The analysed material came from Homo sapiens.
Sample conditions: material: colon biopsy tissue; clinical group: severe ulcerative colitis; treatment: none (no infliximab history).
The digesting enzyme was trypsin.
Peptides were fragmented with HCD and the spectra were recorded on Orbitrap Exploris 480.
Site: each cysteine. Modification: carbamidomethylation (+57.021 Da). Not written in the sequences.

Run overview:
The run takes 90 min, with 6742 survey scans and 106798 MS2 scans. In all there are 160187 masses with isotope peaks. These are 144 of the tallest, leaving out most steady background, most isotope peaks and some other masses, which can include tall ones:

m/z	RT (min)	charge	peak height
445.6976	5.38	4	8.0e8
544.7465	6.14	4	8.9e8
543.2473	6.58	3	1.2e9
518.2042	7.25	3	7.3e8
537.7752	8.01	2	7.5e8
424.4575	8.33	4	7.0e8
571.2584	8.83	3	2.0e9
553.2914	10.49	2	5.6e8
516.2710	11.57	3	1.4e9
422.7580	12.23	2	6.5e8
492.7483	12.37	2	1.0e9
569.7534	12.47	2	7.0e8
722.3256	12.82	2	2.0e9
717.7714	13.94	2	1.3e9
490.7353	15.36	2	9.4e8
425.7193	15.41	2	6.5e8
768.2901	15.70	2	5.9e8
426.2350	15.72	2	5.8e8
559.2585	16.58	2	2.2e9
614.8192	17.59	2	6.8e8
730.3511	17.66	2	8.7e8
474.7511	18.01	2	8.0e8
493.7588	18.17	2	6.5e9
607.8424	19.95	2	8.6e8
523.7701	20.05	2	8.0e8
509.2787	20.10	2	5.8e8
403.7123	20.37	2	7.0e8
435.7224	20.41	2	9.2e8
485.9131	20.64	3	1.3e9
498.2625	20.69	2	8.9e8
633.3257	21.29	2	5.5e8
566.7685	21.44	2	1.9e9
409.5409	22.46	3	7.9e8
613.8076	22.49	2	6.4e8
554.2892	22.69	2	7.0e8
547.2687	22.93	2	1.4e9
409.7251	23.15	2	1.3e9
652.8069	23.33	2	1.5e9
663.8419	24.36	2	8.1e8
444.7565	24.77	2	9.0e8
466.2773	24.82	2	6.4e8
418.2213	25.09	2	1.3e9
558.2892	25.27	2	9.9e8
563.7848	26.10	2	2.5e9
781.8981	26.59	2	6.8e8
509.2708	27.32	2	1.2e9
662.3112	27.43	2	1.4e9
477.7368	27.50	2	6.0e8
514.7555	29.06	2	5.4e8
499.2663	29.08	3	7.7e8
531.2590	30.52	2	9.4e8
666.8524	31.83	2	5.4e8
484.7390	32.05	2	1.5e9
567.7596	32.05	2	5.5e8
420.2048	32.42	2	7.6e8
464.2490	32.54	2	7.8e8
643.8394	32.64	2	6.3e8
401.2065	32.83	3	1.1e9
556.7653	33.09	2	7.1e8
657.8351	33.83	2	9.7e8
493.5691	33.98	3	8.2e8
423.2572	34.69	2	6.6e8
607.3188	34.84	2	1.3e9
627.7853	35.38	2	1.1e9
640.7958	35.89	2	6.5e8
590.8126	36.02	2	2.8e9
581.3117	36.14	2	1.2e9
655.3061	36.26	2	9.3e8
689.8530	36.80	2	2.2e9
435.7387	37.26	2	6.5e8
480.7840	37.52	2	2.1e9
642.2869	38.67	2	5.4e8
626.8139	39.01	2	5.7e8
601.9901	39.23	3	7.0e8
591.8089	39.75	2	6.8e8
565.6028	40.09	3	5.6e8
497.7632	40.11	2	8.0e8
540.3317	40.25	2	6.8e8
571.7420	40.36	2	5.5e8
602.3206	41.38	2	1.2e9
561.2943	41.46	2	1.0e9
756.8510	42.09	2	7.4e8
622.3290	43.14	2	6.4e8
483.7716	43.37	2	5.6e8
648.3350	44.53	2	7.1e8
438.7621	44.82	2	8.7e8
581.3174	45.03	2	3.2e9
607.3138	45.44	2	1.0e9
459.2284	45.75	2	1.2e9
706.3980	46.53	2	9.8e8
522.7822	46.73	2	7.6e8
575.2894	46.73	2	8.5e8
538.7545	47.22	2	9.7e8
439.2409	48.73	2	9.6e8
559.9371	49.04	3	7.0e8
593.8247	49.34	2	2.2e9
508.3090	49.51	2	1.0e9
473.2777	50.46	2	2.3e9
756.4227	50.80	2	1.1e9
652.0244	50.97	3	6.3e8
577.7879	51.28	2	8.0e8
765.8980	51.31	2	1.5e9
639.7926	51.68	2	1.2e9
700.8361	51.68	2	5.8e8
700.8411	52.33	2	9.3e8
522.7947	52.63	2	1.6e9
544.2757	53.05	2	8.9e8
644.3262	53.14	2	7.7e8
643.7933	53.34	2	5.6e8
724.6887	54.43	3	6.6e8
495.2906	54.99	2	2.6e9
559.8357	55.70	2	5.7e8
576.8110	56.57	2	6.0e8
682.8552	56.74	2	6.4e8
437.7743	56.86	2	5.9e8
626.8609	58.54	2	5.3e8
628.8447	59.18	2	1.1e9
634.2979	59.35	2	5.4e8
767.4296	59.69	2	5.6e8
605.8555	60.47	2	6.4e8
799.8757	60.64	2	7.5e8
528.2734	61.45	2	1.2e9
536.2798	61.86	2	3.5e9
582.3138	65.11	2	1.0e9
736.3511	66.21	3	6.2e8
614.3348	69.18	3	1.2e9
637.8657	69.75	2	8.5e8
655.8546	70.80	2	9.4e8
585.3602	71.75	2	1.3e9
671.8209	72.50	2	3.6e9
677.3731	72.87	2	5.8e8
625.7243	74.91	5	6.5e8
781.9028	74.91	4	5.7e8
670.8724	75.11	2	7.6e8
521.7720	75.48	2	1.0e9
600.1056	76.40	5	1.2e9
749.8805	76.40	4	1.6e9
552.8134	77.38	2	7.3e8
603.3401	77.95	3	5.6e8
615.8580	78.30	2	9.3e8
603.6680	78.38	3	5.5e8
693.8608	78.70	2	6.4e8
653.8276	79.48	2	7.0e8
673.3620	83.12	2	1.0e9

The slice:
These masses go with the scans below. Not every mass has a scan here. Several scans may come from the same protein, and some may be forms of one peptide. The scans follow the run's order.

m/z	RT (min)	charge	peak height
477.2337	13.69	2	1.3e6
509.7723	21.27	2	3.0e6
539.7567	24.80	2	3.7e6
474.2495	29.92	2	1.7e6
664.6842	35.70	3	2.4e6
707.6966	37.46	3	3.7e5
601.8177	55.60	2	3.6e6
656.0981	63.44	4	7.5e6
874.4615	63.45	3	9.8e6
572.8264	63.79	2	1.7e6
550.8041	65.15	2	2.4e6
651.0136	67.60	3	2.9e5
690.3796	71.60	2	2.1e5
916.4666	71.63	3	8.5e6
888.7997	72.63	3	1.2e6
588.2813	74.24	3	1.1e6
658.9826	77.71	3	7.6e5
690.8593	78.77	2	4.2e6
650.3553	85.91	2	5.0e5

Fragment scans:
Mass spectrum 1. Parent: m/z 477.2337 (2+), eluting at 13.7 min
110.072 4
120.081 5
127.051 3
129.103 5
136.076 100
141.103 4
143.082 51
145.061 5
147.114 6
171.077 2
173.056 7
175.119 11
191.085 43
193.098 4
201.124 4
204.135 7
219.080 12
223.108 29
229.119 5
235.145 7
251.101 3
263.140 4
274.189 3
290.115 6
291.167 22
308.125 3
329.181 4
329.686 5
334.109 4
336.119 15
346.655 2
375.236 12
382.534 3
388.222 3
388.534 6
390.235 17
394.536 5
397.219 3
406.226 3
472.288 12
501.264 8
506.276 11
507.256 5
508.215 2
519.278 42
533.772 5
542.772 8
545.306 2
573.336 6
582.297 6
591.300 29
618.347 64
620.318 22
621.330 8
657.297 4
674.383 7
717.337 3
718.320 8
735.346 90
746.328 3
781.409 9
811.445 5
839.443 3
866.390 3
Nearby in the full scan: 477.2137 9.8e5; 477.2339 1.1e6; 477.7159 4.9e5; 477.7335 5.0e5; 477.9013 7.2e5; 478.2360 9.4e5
Putative IDs:
1. DGYVEVSGK | 0.99
Ion assignments: 147.114 (y1) | 204.135 (y2) | 291.167 (y3) | 390.235 (y4) | 519.278 (y5) | 618.347 (y6) | 781.409 (y7) | 173.056 (b2) | 336.119 (b3) | 129.103 (y1-H2O) | 501.264 (y5-H2O) | 145.061 (a2) | 308.125 (a3) | 136.076 (Imm-Y)

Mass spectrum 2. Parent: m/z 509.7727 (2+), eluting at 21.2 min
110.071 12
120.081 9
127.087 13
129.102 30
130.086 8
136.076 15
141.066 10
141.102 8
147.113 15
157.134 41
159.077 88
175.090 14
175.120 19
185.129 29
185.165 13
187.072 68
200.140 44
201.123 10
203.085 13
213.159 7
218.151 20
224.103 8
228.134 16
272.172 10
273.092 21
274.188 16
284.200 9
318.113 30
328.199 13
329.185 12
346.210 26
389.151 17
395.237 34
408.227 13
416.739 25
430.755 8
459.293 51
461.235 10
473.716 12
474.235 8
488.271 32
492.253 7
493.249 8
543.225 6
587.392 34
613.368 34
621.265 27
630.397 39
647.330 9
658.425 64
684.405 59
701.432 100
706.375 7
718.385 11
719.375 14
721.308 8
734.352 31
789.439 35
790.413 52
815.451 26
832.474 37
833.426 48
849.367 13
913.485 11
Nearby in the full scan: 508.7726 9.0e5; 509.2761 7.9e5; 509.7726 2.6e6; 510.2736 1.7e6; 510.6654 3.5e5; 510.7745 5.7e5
Putative IDs:
1. DAMAK[+43.0058]IQAK | 0.90
Ion assignments: 147.113 (y1) | 218.151 (y2) | 346.210 (y3) | 459.293 (y4) | 630.397 (y5) | 701.432 (y6) | 832.474 (y7) | 416.739 (y7 2+) | 187.072 (b2) | 318.113 (b3) | 389.151 (b4) | 129.102 (y1-H2O) | 130.086 (y1-NH3) | 200.140 (y2-H2O) | 201.123 (y2-NH3) | 328.199 (y3-H2O) | 329.185 (y3-NH3) | 613.368 (y5-NH3) | 684.405 (y6-NH3) | 815.451 (y7-NH3) | 408.227 (y7-NH3 2+) | 543.225 (b5-NH3) | 159.077 (a2) | 175.090 (internal AM-CO) | 203.085 (internal AM)

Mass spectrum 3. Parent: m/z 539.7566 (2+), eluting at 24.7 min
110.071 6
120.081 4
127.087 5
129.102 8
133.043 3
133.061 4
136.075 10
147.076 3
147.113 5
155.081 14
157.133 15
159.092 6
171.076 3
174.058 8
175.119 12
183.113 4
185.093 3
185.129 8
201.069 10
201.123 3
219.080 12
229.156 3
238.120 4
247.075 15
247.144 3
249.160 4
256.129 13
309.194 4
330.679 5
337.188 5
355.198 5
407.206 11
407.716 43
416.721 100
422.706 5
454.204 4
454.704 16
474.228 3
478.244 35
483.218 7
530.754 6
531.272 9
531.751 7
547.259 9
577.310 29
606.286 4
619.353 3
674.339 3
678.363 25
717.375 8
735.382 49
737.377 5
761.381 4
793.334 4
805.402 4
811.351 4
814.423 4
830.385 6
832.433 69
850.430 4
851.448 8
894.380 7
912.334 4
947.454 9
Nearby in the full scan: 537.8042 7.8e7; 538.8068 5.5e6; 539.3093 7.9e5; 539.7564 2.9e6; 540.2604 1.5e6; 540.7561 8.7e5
Putative IDs:
1. MDPGTVATMR | 0.99
Ion assignments: 175.119 (y1) | 407.206 (y3) | 478.244 (y4) | 577.310 (y5) | 678.363 (y6) | 735.382 (y7) | 832.433 (y8) | 416.721 (y8 2+) | 947.454 (y9) | 247.075 (b2) | 330.679 (y6-H2O 2+) | 717.375 (y7-H2O) | 814.423 (y8-H2O) | 407.716 (y8-H2O 2+) | 219.080 (a2) | 530.754 (precursor-H2O 2+) | 127.087 (internal PG-CO) | 155.081 (internal PG) | 183.113 (internal TV-H2O) | 201.123 (internal TV) | 238.120 (internal PGT-H2O) | 256.129 (internal PGT) | 355.198 (internal PGTV)

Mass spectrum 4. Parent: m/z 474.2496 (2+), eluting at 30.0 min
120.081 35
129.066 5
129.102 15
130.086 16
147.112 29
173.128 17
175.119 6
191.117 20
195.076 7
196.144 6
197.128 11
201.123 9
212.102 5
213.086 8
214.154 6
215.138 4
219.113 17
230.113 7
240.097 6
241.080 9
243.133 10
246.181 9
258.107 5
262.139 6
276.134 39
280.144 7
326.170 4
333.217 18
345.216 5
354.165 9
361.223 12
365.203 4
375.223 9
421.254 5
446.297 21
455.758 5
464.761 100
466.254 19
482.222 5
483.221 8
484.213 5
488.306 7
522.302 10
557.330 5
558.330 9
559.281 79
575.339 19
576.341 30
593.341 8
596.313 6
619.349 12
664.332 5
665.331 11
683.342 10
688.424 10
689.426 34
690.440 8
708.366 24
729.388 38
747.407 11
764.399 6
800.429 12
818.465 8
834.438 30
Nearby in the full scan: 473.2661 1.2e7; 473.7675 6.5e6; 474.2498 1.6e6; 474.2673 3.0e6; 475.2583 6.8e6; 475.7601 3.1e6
Putative IDs:
1. FAGLPETGR | 0.99
Ion assignments: 175.119 (y1) | 559.281 (y5) | 280.144 (y5 2+) | 729.388 (y7) | 800.429 (y8) | 219.113 (b2) | 276.134 (b3) | 191.117 (a2) | 120.081 (Imm-F)

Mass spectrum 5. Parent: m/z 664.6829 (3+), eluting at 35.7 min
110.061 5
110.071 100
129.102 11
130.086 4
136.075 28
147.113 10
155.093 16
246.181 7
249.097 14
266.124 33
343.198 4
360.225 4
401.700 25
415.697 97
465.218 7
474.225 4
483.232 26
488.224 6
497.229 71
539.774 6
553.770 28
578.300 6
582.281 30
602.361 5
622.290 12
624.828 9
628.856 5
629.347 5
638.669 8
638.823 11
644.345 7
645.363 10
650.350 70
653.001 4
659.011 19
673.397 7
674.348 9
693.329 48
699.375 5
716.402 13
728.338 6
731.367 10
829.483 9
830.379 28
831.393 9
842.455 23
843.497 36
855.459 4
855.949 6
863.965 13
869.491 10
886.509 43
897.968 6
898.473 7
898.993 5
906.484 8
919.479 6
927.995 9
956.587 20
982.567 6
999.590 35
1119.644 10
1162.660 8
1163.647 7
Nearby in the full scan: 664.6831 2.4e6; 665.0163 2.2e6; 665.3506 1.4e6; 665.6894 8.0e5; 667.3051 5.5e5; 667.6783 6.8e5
Putative IDs:
1. HQAQIDHYLGLANK[+43.0058]NVK | 0.90
Ion assignments: 147.113 (y1) | 246.181 (y2) | 360.225 (y3) | 645.363 (y5) | 716.402 (y6) | 829.483 (y7) | 886.509 (y8) | 999.590 (y9) | 1162.660 (y10) | 650.350 (y11 2+) | 863.965 (y15 2+) | 927.995 (y16 2+) | 266.124 (b2) | 465.218 (b4) | 578.300 (b5) | 693.329 (b6) | 830.379 (b7) | 415.697 (b7 2+) | 497.229 (b8 2+) | 553.770 (b9 2+) | 582.281 (b10 2+) | 638.823 (b11 2+) | 674.348 (b12 2+) | 731.367 (b13 2+) | 129.102 (y1-H2O) | 130.086 (y1-NH3) | 343.198 (y3-NH3) | 699.375 (y6-NH3) | 869.491 (y8-NH3) | 982.567 (y9-NH3) | 855.459 (y15-NH3 2+) | 919.479 (y16-NH3 2+) | 249.097 (b2-NH3) | 488.224 (b8-H2O 2+) | 659.011 (precursor-NH3 3+) | 110.071 (Imm-H) | 136.075 (Imm-Y)

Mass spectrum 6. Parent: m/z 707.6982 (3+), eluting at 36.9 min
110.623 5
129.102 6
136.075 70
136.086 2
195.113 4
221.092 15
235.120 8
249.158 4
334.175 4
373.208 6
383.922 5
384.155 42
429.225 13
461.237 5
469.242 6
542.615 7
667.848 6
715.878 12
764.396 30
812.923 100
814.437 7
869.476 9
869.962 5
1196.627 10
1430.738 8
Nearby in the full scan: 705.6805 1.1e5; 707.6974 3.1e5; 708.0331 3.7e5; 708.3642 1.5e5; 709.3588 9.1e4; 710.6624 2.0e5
Putative IDs:
1. YGYLPPPHPAQAQLQSPEK | 0.90
Ion assignments: 373.208 (y3) | 1196.627 (y11) | 1430.738 (y13) | 715.878 (y13 2+) | 764.396 (y14 2+) | 812.923 (y15 2+) | 869.476 (y16 2+) | 221.092 (b2) | 384.155 (b3) | 129.102 (y1-H2O) | 195.113 (internal PP) | 235.120 (internal PH) | 334.175 (internal GYL) | 429.225 (internal PPPH) | 136.075 (Imm-Y)

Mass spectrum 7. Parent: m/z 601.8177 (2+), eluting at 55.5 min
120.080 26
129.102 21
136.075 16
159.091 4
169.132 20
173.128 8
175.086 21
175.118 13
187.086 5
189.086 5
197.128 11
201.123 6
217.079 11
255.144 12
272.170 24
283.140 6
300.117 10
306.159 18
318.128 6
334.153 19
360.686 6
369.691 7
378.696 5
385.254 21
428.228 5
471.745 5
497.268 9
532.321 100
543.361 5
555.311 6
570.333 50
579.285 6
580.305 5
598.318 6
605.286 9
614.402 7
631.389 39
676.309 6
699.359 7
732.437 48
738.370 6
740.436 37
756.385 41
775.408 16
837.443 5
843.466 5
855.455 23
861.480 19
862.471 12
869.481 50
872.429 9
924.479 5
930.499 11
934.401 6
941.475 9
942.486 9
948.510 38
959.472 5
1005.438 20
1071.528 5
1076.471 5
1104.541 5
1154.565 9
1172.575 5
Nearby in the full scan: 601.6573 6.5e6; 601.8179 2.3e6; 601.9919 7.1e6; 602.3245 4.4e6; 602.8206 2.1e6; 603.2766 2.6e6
Putative IDs:
1. FWEGLPAQVR | 0.90
Ion assignments: 175.118 (y1) | 570.333 (y5) | 740.436 (y7) | 869.481 (y8) | 334.153 (b2) | 306.159 (a2) | 120.080 (Imm-F) | 159.091 (Imm-W)

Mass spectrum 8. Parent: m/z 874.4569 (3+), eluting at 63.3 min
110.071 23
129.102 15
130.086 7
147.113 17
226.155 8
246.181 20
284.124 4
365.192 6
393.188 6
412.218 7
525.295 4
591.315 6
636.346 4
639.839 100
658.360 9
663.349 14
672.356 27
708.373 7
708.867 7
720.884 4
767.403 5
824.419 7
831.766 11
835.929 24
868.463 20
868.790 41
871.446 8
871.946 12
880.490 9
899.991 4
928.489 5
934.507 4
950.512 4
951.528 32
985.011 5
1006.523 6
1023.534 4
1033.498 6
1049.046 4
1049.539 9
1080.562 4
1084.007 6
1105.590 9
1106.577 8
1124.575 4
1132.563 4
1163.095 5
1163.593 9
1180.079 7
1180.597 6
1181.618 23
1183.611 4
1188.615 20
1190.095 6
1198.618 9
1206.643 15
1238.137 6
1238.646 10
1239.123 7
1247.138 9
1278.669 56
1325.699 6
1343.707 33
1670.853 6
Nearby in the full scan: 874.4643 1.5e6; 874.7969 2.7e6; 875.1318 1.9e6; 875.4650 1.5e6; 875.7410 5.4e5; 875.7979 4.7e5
Putative IDs:
1. KPADLQNLAPGTHPPFITFNSEVK | 0.99
Ion assignments: 147.113 (y1) | 246.181 (y2) | 824.419 (y7) | 1181.618 (y10) | 591.315 (y10 2+) | 1278.669 (y11) | 639.839 (y11 2+) | 708.373 (y12 2+) | 1670.853 (y15) | 835.929 (y15 2+) | 871.446 (y16 2+) | 985.011 (y18 2+) | 1049.046 (y19 2+) | 1163.095 (y21 2+) | 1198.618 (y22 2+) | 1247.138 (y23 2+) | 831.766 (y23 3+) | 226.155 (b2) | 412.218 (b4) | 525.295 (b5) | 767.403 (b7) | 880.490 (b8) | 951.528 (b9) | 1105.590 (b11) | 1206.643 (b12) | 1343.707 (b13) | 672.356 (b13 2+) | 720.884 (b14 2+) | 1023.534 (b19 2+) | 1080.562 (b20 2+) | 1188.615 (b22 2+) | 1238.137 (b23 2+) | 129.102 (y1-H2O) | 130.086 (y1-NH3) | 1163.593 (y10-H2O) | 1190.095 (y22-NH3 2+) | 934.507 (b9-NH3) | 1325.699 (b13-H2O) | 663.349 (b13-H2O 2+) | 1180.079 (b22-NH3 2+) | 868.463 (precursor-H2O 3+) | 868.790 (precursor-NH3 3+) | 284.124 (internal PAD) | 393.188 (internal PGTH) | 110.071 (Imm-H) | 871.946 (y16 2+ isotope) | 1049.539 (y19 2+ isotope) | 1238.646 (b23 2+ isotope)

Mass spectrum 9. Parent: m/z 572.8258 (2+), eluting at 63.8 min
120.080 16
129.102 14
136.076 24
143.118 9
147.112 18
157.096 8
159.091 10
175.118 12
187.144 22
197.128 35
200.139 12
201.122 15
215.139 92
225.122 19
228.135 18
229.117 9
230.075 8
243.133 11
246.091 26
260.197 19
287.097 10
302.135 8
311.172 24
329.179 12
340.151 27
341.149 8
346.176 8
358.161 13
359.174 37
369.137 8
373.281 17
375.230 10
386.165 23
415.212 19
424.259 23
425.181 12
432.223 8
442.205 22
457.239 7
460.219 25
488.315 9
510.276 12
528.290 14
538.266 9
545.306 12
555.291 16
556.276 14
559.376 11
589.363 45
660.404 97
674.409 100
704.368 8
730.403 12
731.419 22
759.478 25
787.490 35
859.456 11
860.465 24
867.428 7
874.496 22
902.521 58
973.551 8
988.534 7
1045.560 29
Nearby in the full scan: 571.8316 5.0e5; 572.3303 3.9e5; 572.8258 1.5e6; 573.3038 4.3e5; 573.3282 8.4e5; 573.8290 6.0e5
Putative IDs:
1. VGNDVATILSR | 0.90
Ion assignments: 175.118 (y1) | 375.230 (y3) | 488.315 (y4) | 589.363 (y5) | 660.404 (y6) | 759.478 (y7) | 874.496 (y8) | 988.534 (y9) | 1045.560 (y10) | 157.096 (b2) | 386.165 (b4) | 556.276 (b6) | 369.137 (b4-NH3) | 538.266 (b6-H2O) | 129.102 (a2) | 287.097 (internal GND)

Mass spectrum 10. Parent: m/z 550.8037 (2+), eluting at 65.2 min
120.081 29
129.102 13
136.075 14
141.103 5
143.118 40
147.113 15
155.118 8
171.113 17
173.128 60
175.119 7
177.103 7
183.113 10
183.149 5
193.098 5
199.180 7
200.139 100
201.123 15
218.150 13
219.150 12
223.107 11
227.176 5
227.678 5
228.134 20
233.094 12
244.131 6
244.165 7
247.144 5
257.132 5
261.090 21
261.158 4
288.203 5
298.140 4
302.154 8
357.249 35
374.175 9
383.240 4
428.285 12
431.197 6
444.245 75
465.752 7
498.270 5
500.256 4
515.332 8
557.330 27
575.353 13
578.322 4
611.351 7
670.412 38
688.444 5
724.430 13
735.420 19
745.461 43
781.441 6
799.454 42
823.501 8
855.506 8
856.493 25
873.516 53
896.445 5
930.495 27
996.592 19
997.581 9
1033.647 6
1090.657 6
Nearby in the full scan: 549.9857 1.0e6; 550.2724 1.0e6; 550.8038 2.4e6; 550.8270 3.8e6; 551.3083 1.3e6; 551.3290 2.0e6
Putative IDs:
1. GLMELLPEAK | 0.99
Ion assignments: 147.113 (y1) | 218.150 (y2) | 444.245 (y4) | 557.330 (y5) | 670.412 (y6) | 799.454 (y7) | 930.495 (y8) | 465.752 (y8 2+) | 171.113 (b2) | 302.154 (b3) | 431.197 (b4) | 129.102 (y1-H2O) | 200.139 (y2-H2O) | 201.123 (y2-NH3) | 781.441 (y7-H2O) | 143.118 (a2) | 298.140 (internal PEA) | 374.175 (internal LME)
Another precursor seems to contribute: TVSGVNGPLVILDHVK/3 at m/z 549.99, with 383.240 (y3) | 498.270 (y4) | 611.351 (y5) | 823.501 (y7) | 1033.647 (y9) | 1090.657 (y10)

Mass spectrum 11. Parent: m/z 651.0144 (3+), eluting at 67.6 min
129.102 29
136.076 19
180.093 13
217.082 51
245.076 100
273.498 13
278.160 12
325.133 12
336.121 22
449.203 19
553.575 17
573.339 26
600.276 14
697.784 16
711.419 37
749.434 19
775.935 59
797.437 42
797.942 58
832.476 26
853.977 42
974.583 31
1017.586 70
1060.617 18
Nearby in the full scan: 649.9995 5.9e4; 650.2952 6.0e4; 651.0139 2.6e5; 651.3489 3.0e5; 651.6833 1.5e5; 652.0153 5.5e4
Putative IDs:
1. DELGDYLKPK[+43.0058]YLAQVR | 0.25
2. DELGDYLK[+43.0058]PKYLAQVR | 0.10
3. something else | 0.65
The fragments leave the site open.
Ion assignments under the best match: 749.434 (y6) | 1017.586 (y8) | 573.339 (y9 2+) | 711.419 (y11 2+) | 797.437 (y13 2+) | 853.977 (y14 2+) | 245.076 (b2) | 217.082 (a2) | 336.121 (internal GDY) | 449.203 (internal LGDY) | 136.076 (Imm-Y) | 797.942 (y13 2+ isotope)

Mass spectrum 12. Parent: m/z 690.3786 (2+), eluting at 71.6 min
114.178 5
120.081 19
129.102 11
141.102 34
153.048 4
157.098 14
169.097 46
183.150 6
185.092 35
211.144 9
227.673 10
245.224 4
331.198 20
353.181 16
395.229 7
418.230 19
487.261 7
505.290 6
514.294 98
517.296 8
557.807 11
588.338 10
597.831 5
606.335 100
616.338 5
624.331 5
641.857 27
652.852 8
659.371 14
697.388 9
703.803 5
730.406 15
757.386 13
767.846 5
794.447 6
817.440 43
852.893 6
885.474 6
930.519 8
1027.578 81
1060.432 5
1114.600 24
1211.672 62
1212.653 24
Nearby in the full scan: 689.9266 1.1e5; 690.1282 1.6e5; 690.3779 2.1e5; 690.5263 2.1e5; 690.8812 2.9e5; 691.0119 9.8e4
Putative IDs:
1. PAPSPLSAAAVSPSK | 0.99
Ion assignments: 331.198 (y3) | 418.230 (y4) | 517.296 (y5) | 588.338 (y6) | 659.371 (y7) | 730.406 (y8) | 817.440 (y9) | 930.519 (y10) | 1027.578 (y11) | 514.294 (y11 2+) | 1114.600 (y12) | 557.807 (y12 2+) | 1211.672 (y13) | 606.335 (y13 2+) | 641.857 (y14 2+) | 169.097 (b2) | 353.181 (b4) | 129.102 (y1-H2O) | 505.290 (y11-H2O 2+) | 141.102 (a2) | 157.098 (internal PS-CO) | 183.150 (internal PL-CO) | 185.092 (internal PS) | 211.144 (internal PL) | 395.229 (internal PSPL)

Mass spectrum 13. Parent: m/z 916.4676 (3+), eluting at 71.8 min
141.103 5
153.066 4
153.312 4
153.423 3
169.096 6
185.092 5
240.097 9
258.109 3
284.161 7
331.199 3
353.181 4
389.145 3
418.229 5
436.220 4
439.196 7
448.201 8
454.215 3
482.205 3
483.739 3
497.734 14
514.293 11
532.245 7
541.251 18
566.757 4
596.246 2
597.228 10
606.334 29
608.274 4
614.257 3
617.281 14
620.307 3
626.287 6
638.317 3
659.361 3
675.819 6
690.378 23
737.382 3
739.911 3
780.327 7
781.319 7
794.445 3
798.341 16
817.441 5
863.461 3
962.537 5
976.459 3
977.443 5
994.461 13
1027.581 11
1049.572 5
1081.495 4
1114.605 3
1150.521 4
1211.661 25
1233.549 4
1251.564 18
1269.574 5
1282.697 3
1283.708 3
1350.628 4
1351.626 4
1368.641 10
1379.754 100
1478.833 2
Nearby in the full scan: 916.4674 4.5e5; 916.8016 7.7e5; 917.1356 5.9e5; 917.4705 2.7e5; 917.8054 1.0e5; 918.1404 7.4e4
Against scan 12, the neutral mass is about 1367.64 Da heavier. Recurring here: that scan's y3, y4, y9, y11, y11 2+, y12, y13 and y13 2+.
Putative IDs:
1. QPSWDPSPVSSTVPAPSPLSAAAVSPSK | 0.99
Ion assignments: 331.199 (y3) | 418.229 (y4) | 817.441 (y9) | 1027.581 (y11) | 514.293 (y11 2+) | 1114.605 (y12) | 1211.661 (y13) | 606.334 (y13 2+) | 1282.697 (y14) | 1379.754 (y15) | 690.378 (y15 2+) | 1478.833 (y16) | 739.911 (y16 2+) | 614.257 (b5) | 798.341 (b7) | 994.461 (b9) | 1081.495 (b10) | 1269.574 (b12) | 1368.641 (b13) | 482.205 (b4-NH3) | 596.246 (b5-H2O) | 597.228 (b5-NH3) | 780.327 (b7-H2O) | 781.319 (b7-NH3) | 976.459 (b9-H2O) | 977.443 (b9-NH3) | 1150.521 (b11-H2O) | 1251.564 (b12-H2O) | 1350.628 (b13-H2O) | 1351.626 (b13-NH3) | 141.103 (internal PA-CO) | 169.096 (internal PA) | 185.092 (internal PS) | 284.161 (internal SPV) | 353.181 (internal PAPS) | 389.145 (internal SWD) | 1283.708 (y14 isotope)

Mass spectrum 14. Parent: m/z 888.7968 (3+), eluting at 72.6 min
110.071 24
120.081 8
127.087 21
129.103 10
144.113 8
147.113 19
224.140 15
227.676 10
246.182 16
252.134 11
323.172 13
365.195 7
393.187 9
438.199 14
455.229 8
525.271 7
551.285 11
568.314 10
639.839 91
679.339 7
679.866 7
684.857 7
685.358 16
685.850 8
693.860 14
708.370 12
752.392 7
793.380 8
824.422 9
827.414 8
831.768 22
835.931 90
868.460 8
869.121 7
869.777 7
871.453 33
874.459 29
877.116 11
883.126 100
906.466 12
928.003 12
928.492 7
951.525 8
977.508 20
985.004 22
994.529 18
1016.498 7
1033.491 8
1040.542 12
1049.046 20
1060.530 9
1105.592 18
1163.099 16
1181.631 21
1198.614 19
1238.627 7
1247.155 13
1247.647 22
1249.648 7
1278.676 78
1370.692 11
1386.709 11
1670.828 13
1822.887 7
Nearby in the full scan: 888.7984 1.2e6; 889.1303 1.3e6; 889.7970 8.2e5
Compared with scan 8, this peptide measures about 43.02 Da heavier. Recurring here: scan 8's y15 2+, y16 2+, y18 2+, y19 2+, y21 2+, y22 2+, y23 2+ and y23 3+. Shifted by that mass: that scan's b4 to 455.229, b5 to 568.314, b9 to 994.529, b12 to 1249.648, b13 to 1386.709.
Putative IDs:
1. K[+43.0058]PADLQNLAPGTHPPFITFNSEVK | 0.55
2. [+43.0058]-KPADLQNLAPGTHPPFITFNSEVK | 0.35
3. something else | 0.10
The fragments leave the site open.
Ion assignments under the best match: 147.113 (y1) | 246.182 (y2) | 824.422 (y7) | 1181.631 (y10) | 1278.676 (y11) | 639.839 (y11 2+) | 708.370 (y12 2+) | 1670.828 (y15) | 835.931 (y15 2+) | 871.453 (y16 2+) | 928.003 (y17 2+) | 985.004 (y18 2+) | 1049.046 (y19 2+) | 1105.592 (y20 2+) | 1163.099 (y21 2+) | 1198.614 (y22 2+) | 1247.155 (y23 2+) | 831.768 (y23 3+) | 455.229 (b4) | 568.314 (b5) | 994.529 (b9) | 1249.648 (b12) | 1386.709 (b13) | 693.860 (b13 2+) | 129.103 (y1-H2O) | 827.414 (y15-NH3 2+) | 1040.542 (y19-NH3 2+) | 1238.627 (y23-NH3 2+) | 252.134 (b2-NH3) | 323.172 (b3-NH3) | 438.199 (b4-NH3) | 551.285 (b5-NH3) | 679.339 (b6-NH3) | 793.380 (b7-NH3) | 906.466 (b8-NH3) | 977.508 (b9-NH3) | 684.857 (b13-H2O 2+) | 685.358 (b13-NH3 2+) | 144.113 (a1) | 883.126 (precursor-NH3 3+) | 393.187 (internal PGTH) | 525.271 (internal PADLQ) | 110.071 (Imm-H) | 120.081 (Imm-F) | 1247.647 (y23 2+ isotope)

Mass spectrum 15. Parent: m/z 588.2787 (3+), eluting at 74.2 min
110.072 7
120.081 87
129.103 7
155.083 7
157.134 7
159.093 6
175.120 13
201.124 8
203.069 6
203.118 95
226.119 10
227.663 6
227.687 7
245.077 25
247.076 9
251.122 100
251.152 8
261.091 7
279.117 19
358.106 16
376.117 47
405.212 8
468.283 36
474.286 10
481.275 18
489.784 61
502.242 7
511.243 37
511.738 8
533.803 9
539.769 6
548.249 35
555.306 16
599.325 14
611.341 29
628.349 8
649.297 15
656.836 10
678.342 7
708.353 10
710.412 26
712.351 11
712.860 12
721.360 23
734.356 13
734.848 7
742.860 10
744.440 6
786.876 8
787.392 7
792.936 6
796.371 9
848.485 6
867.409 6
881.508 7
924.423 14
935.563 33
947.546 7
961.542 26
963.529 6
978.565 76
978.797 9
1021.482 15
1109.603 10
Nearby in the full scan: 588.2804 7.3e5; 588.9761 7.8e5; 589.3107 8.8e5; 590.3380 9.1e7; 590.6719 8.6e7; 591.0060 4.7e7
Putative IDs:
1. FMEDMMPK[+43.0058]VHWLR | 0.90
Ion assignments: 175.120 (y1) | 474.286 (y3) | 611.341 (y4) | 710.412 (y5) | 881.508 (y6) | 978.565 (y7) | 489.784 (y7 2+) | 1109.603 (y8) | 555.306 (y8 2+) | 678.342 (y10 2+) | 742.860 (y11 2+) | 279.117 (b2) | 961.542 (y7-NH3) | 481.275 (y7-NH3 2+) | 734.356 (y11-NH3 2+) | 251.122 (a2) | 245.077 (internal ED) | 247.076 (internal DM) | 261.091 (internal ME) | 358.106 (internal MED-H2O) | 376.117 (internal MED) | 110.072 (Imm-H) | 120.081 (Imm-F) | 159.093 (Imm-W)

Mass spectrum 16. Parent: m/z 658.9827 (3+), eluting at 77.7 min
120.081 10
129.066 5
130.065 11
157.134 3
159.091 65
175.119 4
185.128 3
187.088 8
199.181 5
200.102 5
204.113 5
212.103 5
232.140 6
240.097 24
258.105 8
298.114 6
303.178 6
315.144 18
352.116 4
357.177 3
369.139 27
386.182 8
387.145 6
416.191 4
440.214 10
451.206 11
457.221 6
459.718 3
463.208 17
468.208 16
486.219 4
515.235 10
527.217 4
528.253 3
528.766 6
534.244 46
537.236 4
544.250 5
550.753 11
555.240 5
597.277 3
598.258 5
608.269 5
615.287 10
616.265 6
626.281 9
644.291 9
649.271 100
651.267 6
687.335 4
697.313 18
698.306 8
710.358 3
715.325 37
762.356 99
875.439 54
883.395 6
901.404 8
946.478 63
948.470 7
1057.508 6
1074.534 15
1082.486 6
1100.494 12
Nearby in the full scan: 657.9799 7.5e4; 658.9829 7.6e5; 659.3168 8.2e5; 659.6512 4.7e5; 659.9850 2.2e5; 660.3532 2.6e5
Putative IDs:
1. EQEVSAAWQALLDACAGR | 0.99
Ion assignments: 175.119 (y1) | 232.140 (y2) | 303.178 (y3) | 463.208 (y4) | 534.244 (y5) | 649.271 (y6) | 762.356 (y7) | 875.439 (y8) | 946.478 (y9) | 1074.534 (y10) | 258.105 (b2) | 486.219 (b4) | 644.291 (b6) | 715.325 (b7) | 901.404 (b8) | 1100.494 (b10) | 1057.508 (y10-NH3) | 528.766 (y10-H2O 2+) | 240.097 (b2-H2O) | 369.139 (b3-H2O) | 468.208 (b4-H2O) | 555.240 (b5-H2O) | 626.281 (b6-H2O) | 697.313 (b7-H2O) | 883.395 (b8-H2O) | 1082.486 (b10-H2O) | 129.066 (internal AG) | 157.134 (internal AL-CO) | 185.128 (internal AL) | 200.102 (internal QA) | 315.144 (internal WQ) | 357.177 (internal QEV) | 386.182 (internal AWQ) | 416.191 (internal SAAW) | 457.221 (internal AAWQ) | 159.091 (Imm-W)

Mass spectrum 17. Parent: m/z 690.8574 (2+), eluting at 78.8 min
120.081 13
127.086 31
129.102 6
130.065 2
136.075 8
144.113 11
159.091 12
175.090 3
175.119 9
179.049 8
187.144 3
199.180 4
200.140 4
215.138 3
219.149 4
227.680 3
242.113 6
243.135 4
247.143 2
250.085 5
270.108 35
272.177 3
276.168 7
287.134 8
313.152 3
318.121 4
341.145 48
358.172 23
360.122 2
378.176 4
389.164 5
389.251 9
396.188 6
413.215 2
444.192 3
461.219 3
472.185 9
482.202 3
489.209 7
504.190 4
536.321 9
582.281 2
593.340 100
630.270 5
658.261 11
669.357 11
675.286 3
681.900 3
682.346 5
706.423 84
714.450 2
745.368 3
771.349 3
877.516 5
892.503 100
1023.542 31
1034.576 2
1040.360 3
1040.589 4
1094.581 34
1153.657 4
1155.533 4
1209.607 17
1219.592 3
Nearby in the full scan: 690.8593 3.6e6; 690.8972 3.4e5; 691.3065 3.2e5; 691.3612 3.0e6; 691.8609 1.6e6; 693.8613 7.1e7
Putative IDs:
1. KDNPNRGNVNPR | 0.85
2. something else | 0.15
Ion assignments: 175.119 (y1) | 272.177 (y2) | 1023.542 (y9) | 358.172 (b3) | 341.145 (b3-NH3) | 682.346 (precursor-NH3 2+)

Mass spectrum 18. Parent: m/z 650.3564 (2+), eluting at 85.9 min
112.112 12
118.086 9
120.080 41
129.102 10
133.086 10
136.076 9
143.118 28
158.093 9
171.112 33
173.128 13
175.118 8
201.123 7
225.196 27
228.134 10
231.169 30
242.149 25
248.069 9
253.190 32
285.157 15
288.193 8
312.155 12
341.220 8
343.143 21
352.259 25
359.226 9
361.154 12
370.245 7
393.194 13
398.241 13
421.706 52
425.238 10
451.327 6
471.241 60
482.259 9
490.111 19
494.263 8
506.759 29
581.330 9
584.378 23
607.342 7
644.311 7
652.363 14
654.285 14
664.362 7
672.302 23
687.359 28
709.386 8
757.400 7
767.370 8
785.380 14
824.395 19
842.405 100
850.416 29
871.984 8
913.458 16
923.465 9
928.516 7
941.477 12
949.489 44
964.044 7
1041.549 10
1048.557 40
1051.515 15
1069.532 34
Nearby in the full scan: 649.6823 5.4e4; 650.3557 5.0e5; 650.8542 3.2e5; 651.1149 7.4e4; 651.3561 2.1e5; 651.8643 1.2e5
Putative IDs:
1. CSLPDVLGVAGLV | 0.99
Ion assignments: 118.086 (y1) | 231.169 (y2) | 288.193 (y3) | 359.226 (y4) | 248.069 (b2) | 361.154 (b3) | 672.302 (b6) | 785.380 (b7) | 842.405 (b8) | 941.477 (b9) | 1069.532 (b11) | 341.220 (y4-H2O) | 343.143 (b3-H2O) | 654.285 (b6-H2O) | 767.370 (b7-H2O) | 824.395 (b8-H2O) | 923.465 (b9-H2O) | 1051.515 (b11-H2O) | 228.134 (internal GVA) | 242.149 (internal AGL) | 285.157 (internal GVAG) | 312.155 (internal PDV) | 425.238 (internal LPDV) | 482.259 (internal PDVLG) | 581.330 (internal PDVLGV)

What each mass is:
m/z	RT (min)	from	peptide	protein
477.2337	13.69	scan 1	DGYVEVSGK	HSPB8
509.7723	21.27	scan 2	DAMAK[+43.0058]IQAK	RTN4
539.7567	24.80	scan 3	MDPGTVATMR	MMP25
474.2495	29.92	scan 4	FAGLPETGR	MMP25
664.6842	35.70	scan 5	HQAQIDHYLGLANK[+43.0058]NVK	RTN4
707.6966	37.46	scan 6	YGYLPPPHPAQAQLQSPEK	MMP25
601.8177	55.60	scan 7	FWEGLPAQVR	MMP25
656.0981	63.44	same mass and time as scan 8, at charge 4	KPADLQNLAPGTHPPFITFNSEVK	CLIC4
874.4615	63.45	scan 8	KPADLQNLAPGTHPPFITFNSEVK	CLIC4
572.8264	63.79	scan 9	VGNDVATILSR	WASF2 (or a close relative)
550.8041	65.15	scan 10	GLMELLPEAK	ADPRH
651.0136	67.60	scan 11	DELGDYLKPK[+43.0058]YLAQVR (only a guess)	MRPL46, if the peptide is right
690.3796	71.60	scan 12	PAPSPLSAAAVSPSK	RTN4
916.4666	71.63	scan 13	QPSWDPSPVSSTVPAPSPLSAAAVSPSK	RTN4
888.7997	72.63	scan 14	K[+43.0058]PADLQNLAPGTHPPFITFNSEVK (site uncertain)	CLIC4
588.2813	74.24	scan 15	FMEDMMPK[+43.0058]VHWLR	RPE (or a close relative)
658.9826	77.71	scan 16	EQEVSAAWQALLDACAGR	SPTB
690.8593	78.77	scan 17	KDNPNRGNVNPR	WASF2
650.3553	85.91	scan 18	CSLPDVLGVAGLV	MMP25

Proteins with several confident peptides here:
- Scans 2, 5, 12 and 13: 4 peptides of Reticulon-4 (RTN4, Q9NQC3). These scans cover residues 105-132 and 1158-1183 of its 1192 residues.
- Scans 3, 4, 6, 7 and 18: 5 peptides of Matrix metalloproteinase-25 (MMP25, Q9NPA2). These scans cover residues 39-57, 68-86, 90-102 and 359-368 of its 562 residues.
- Scans 9 and 17: 2 peptides of Actin-binding protein WASF2 (WASF2, Q9Y6W5). These scans cover residues 183-194 and 465-475 of its 498 residues. 1 of the peptides could also come from a close relative.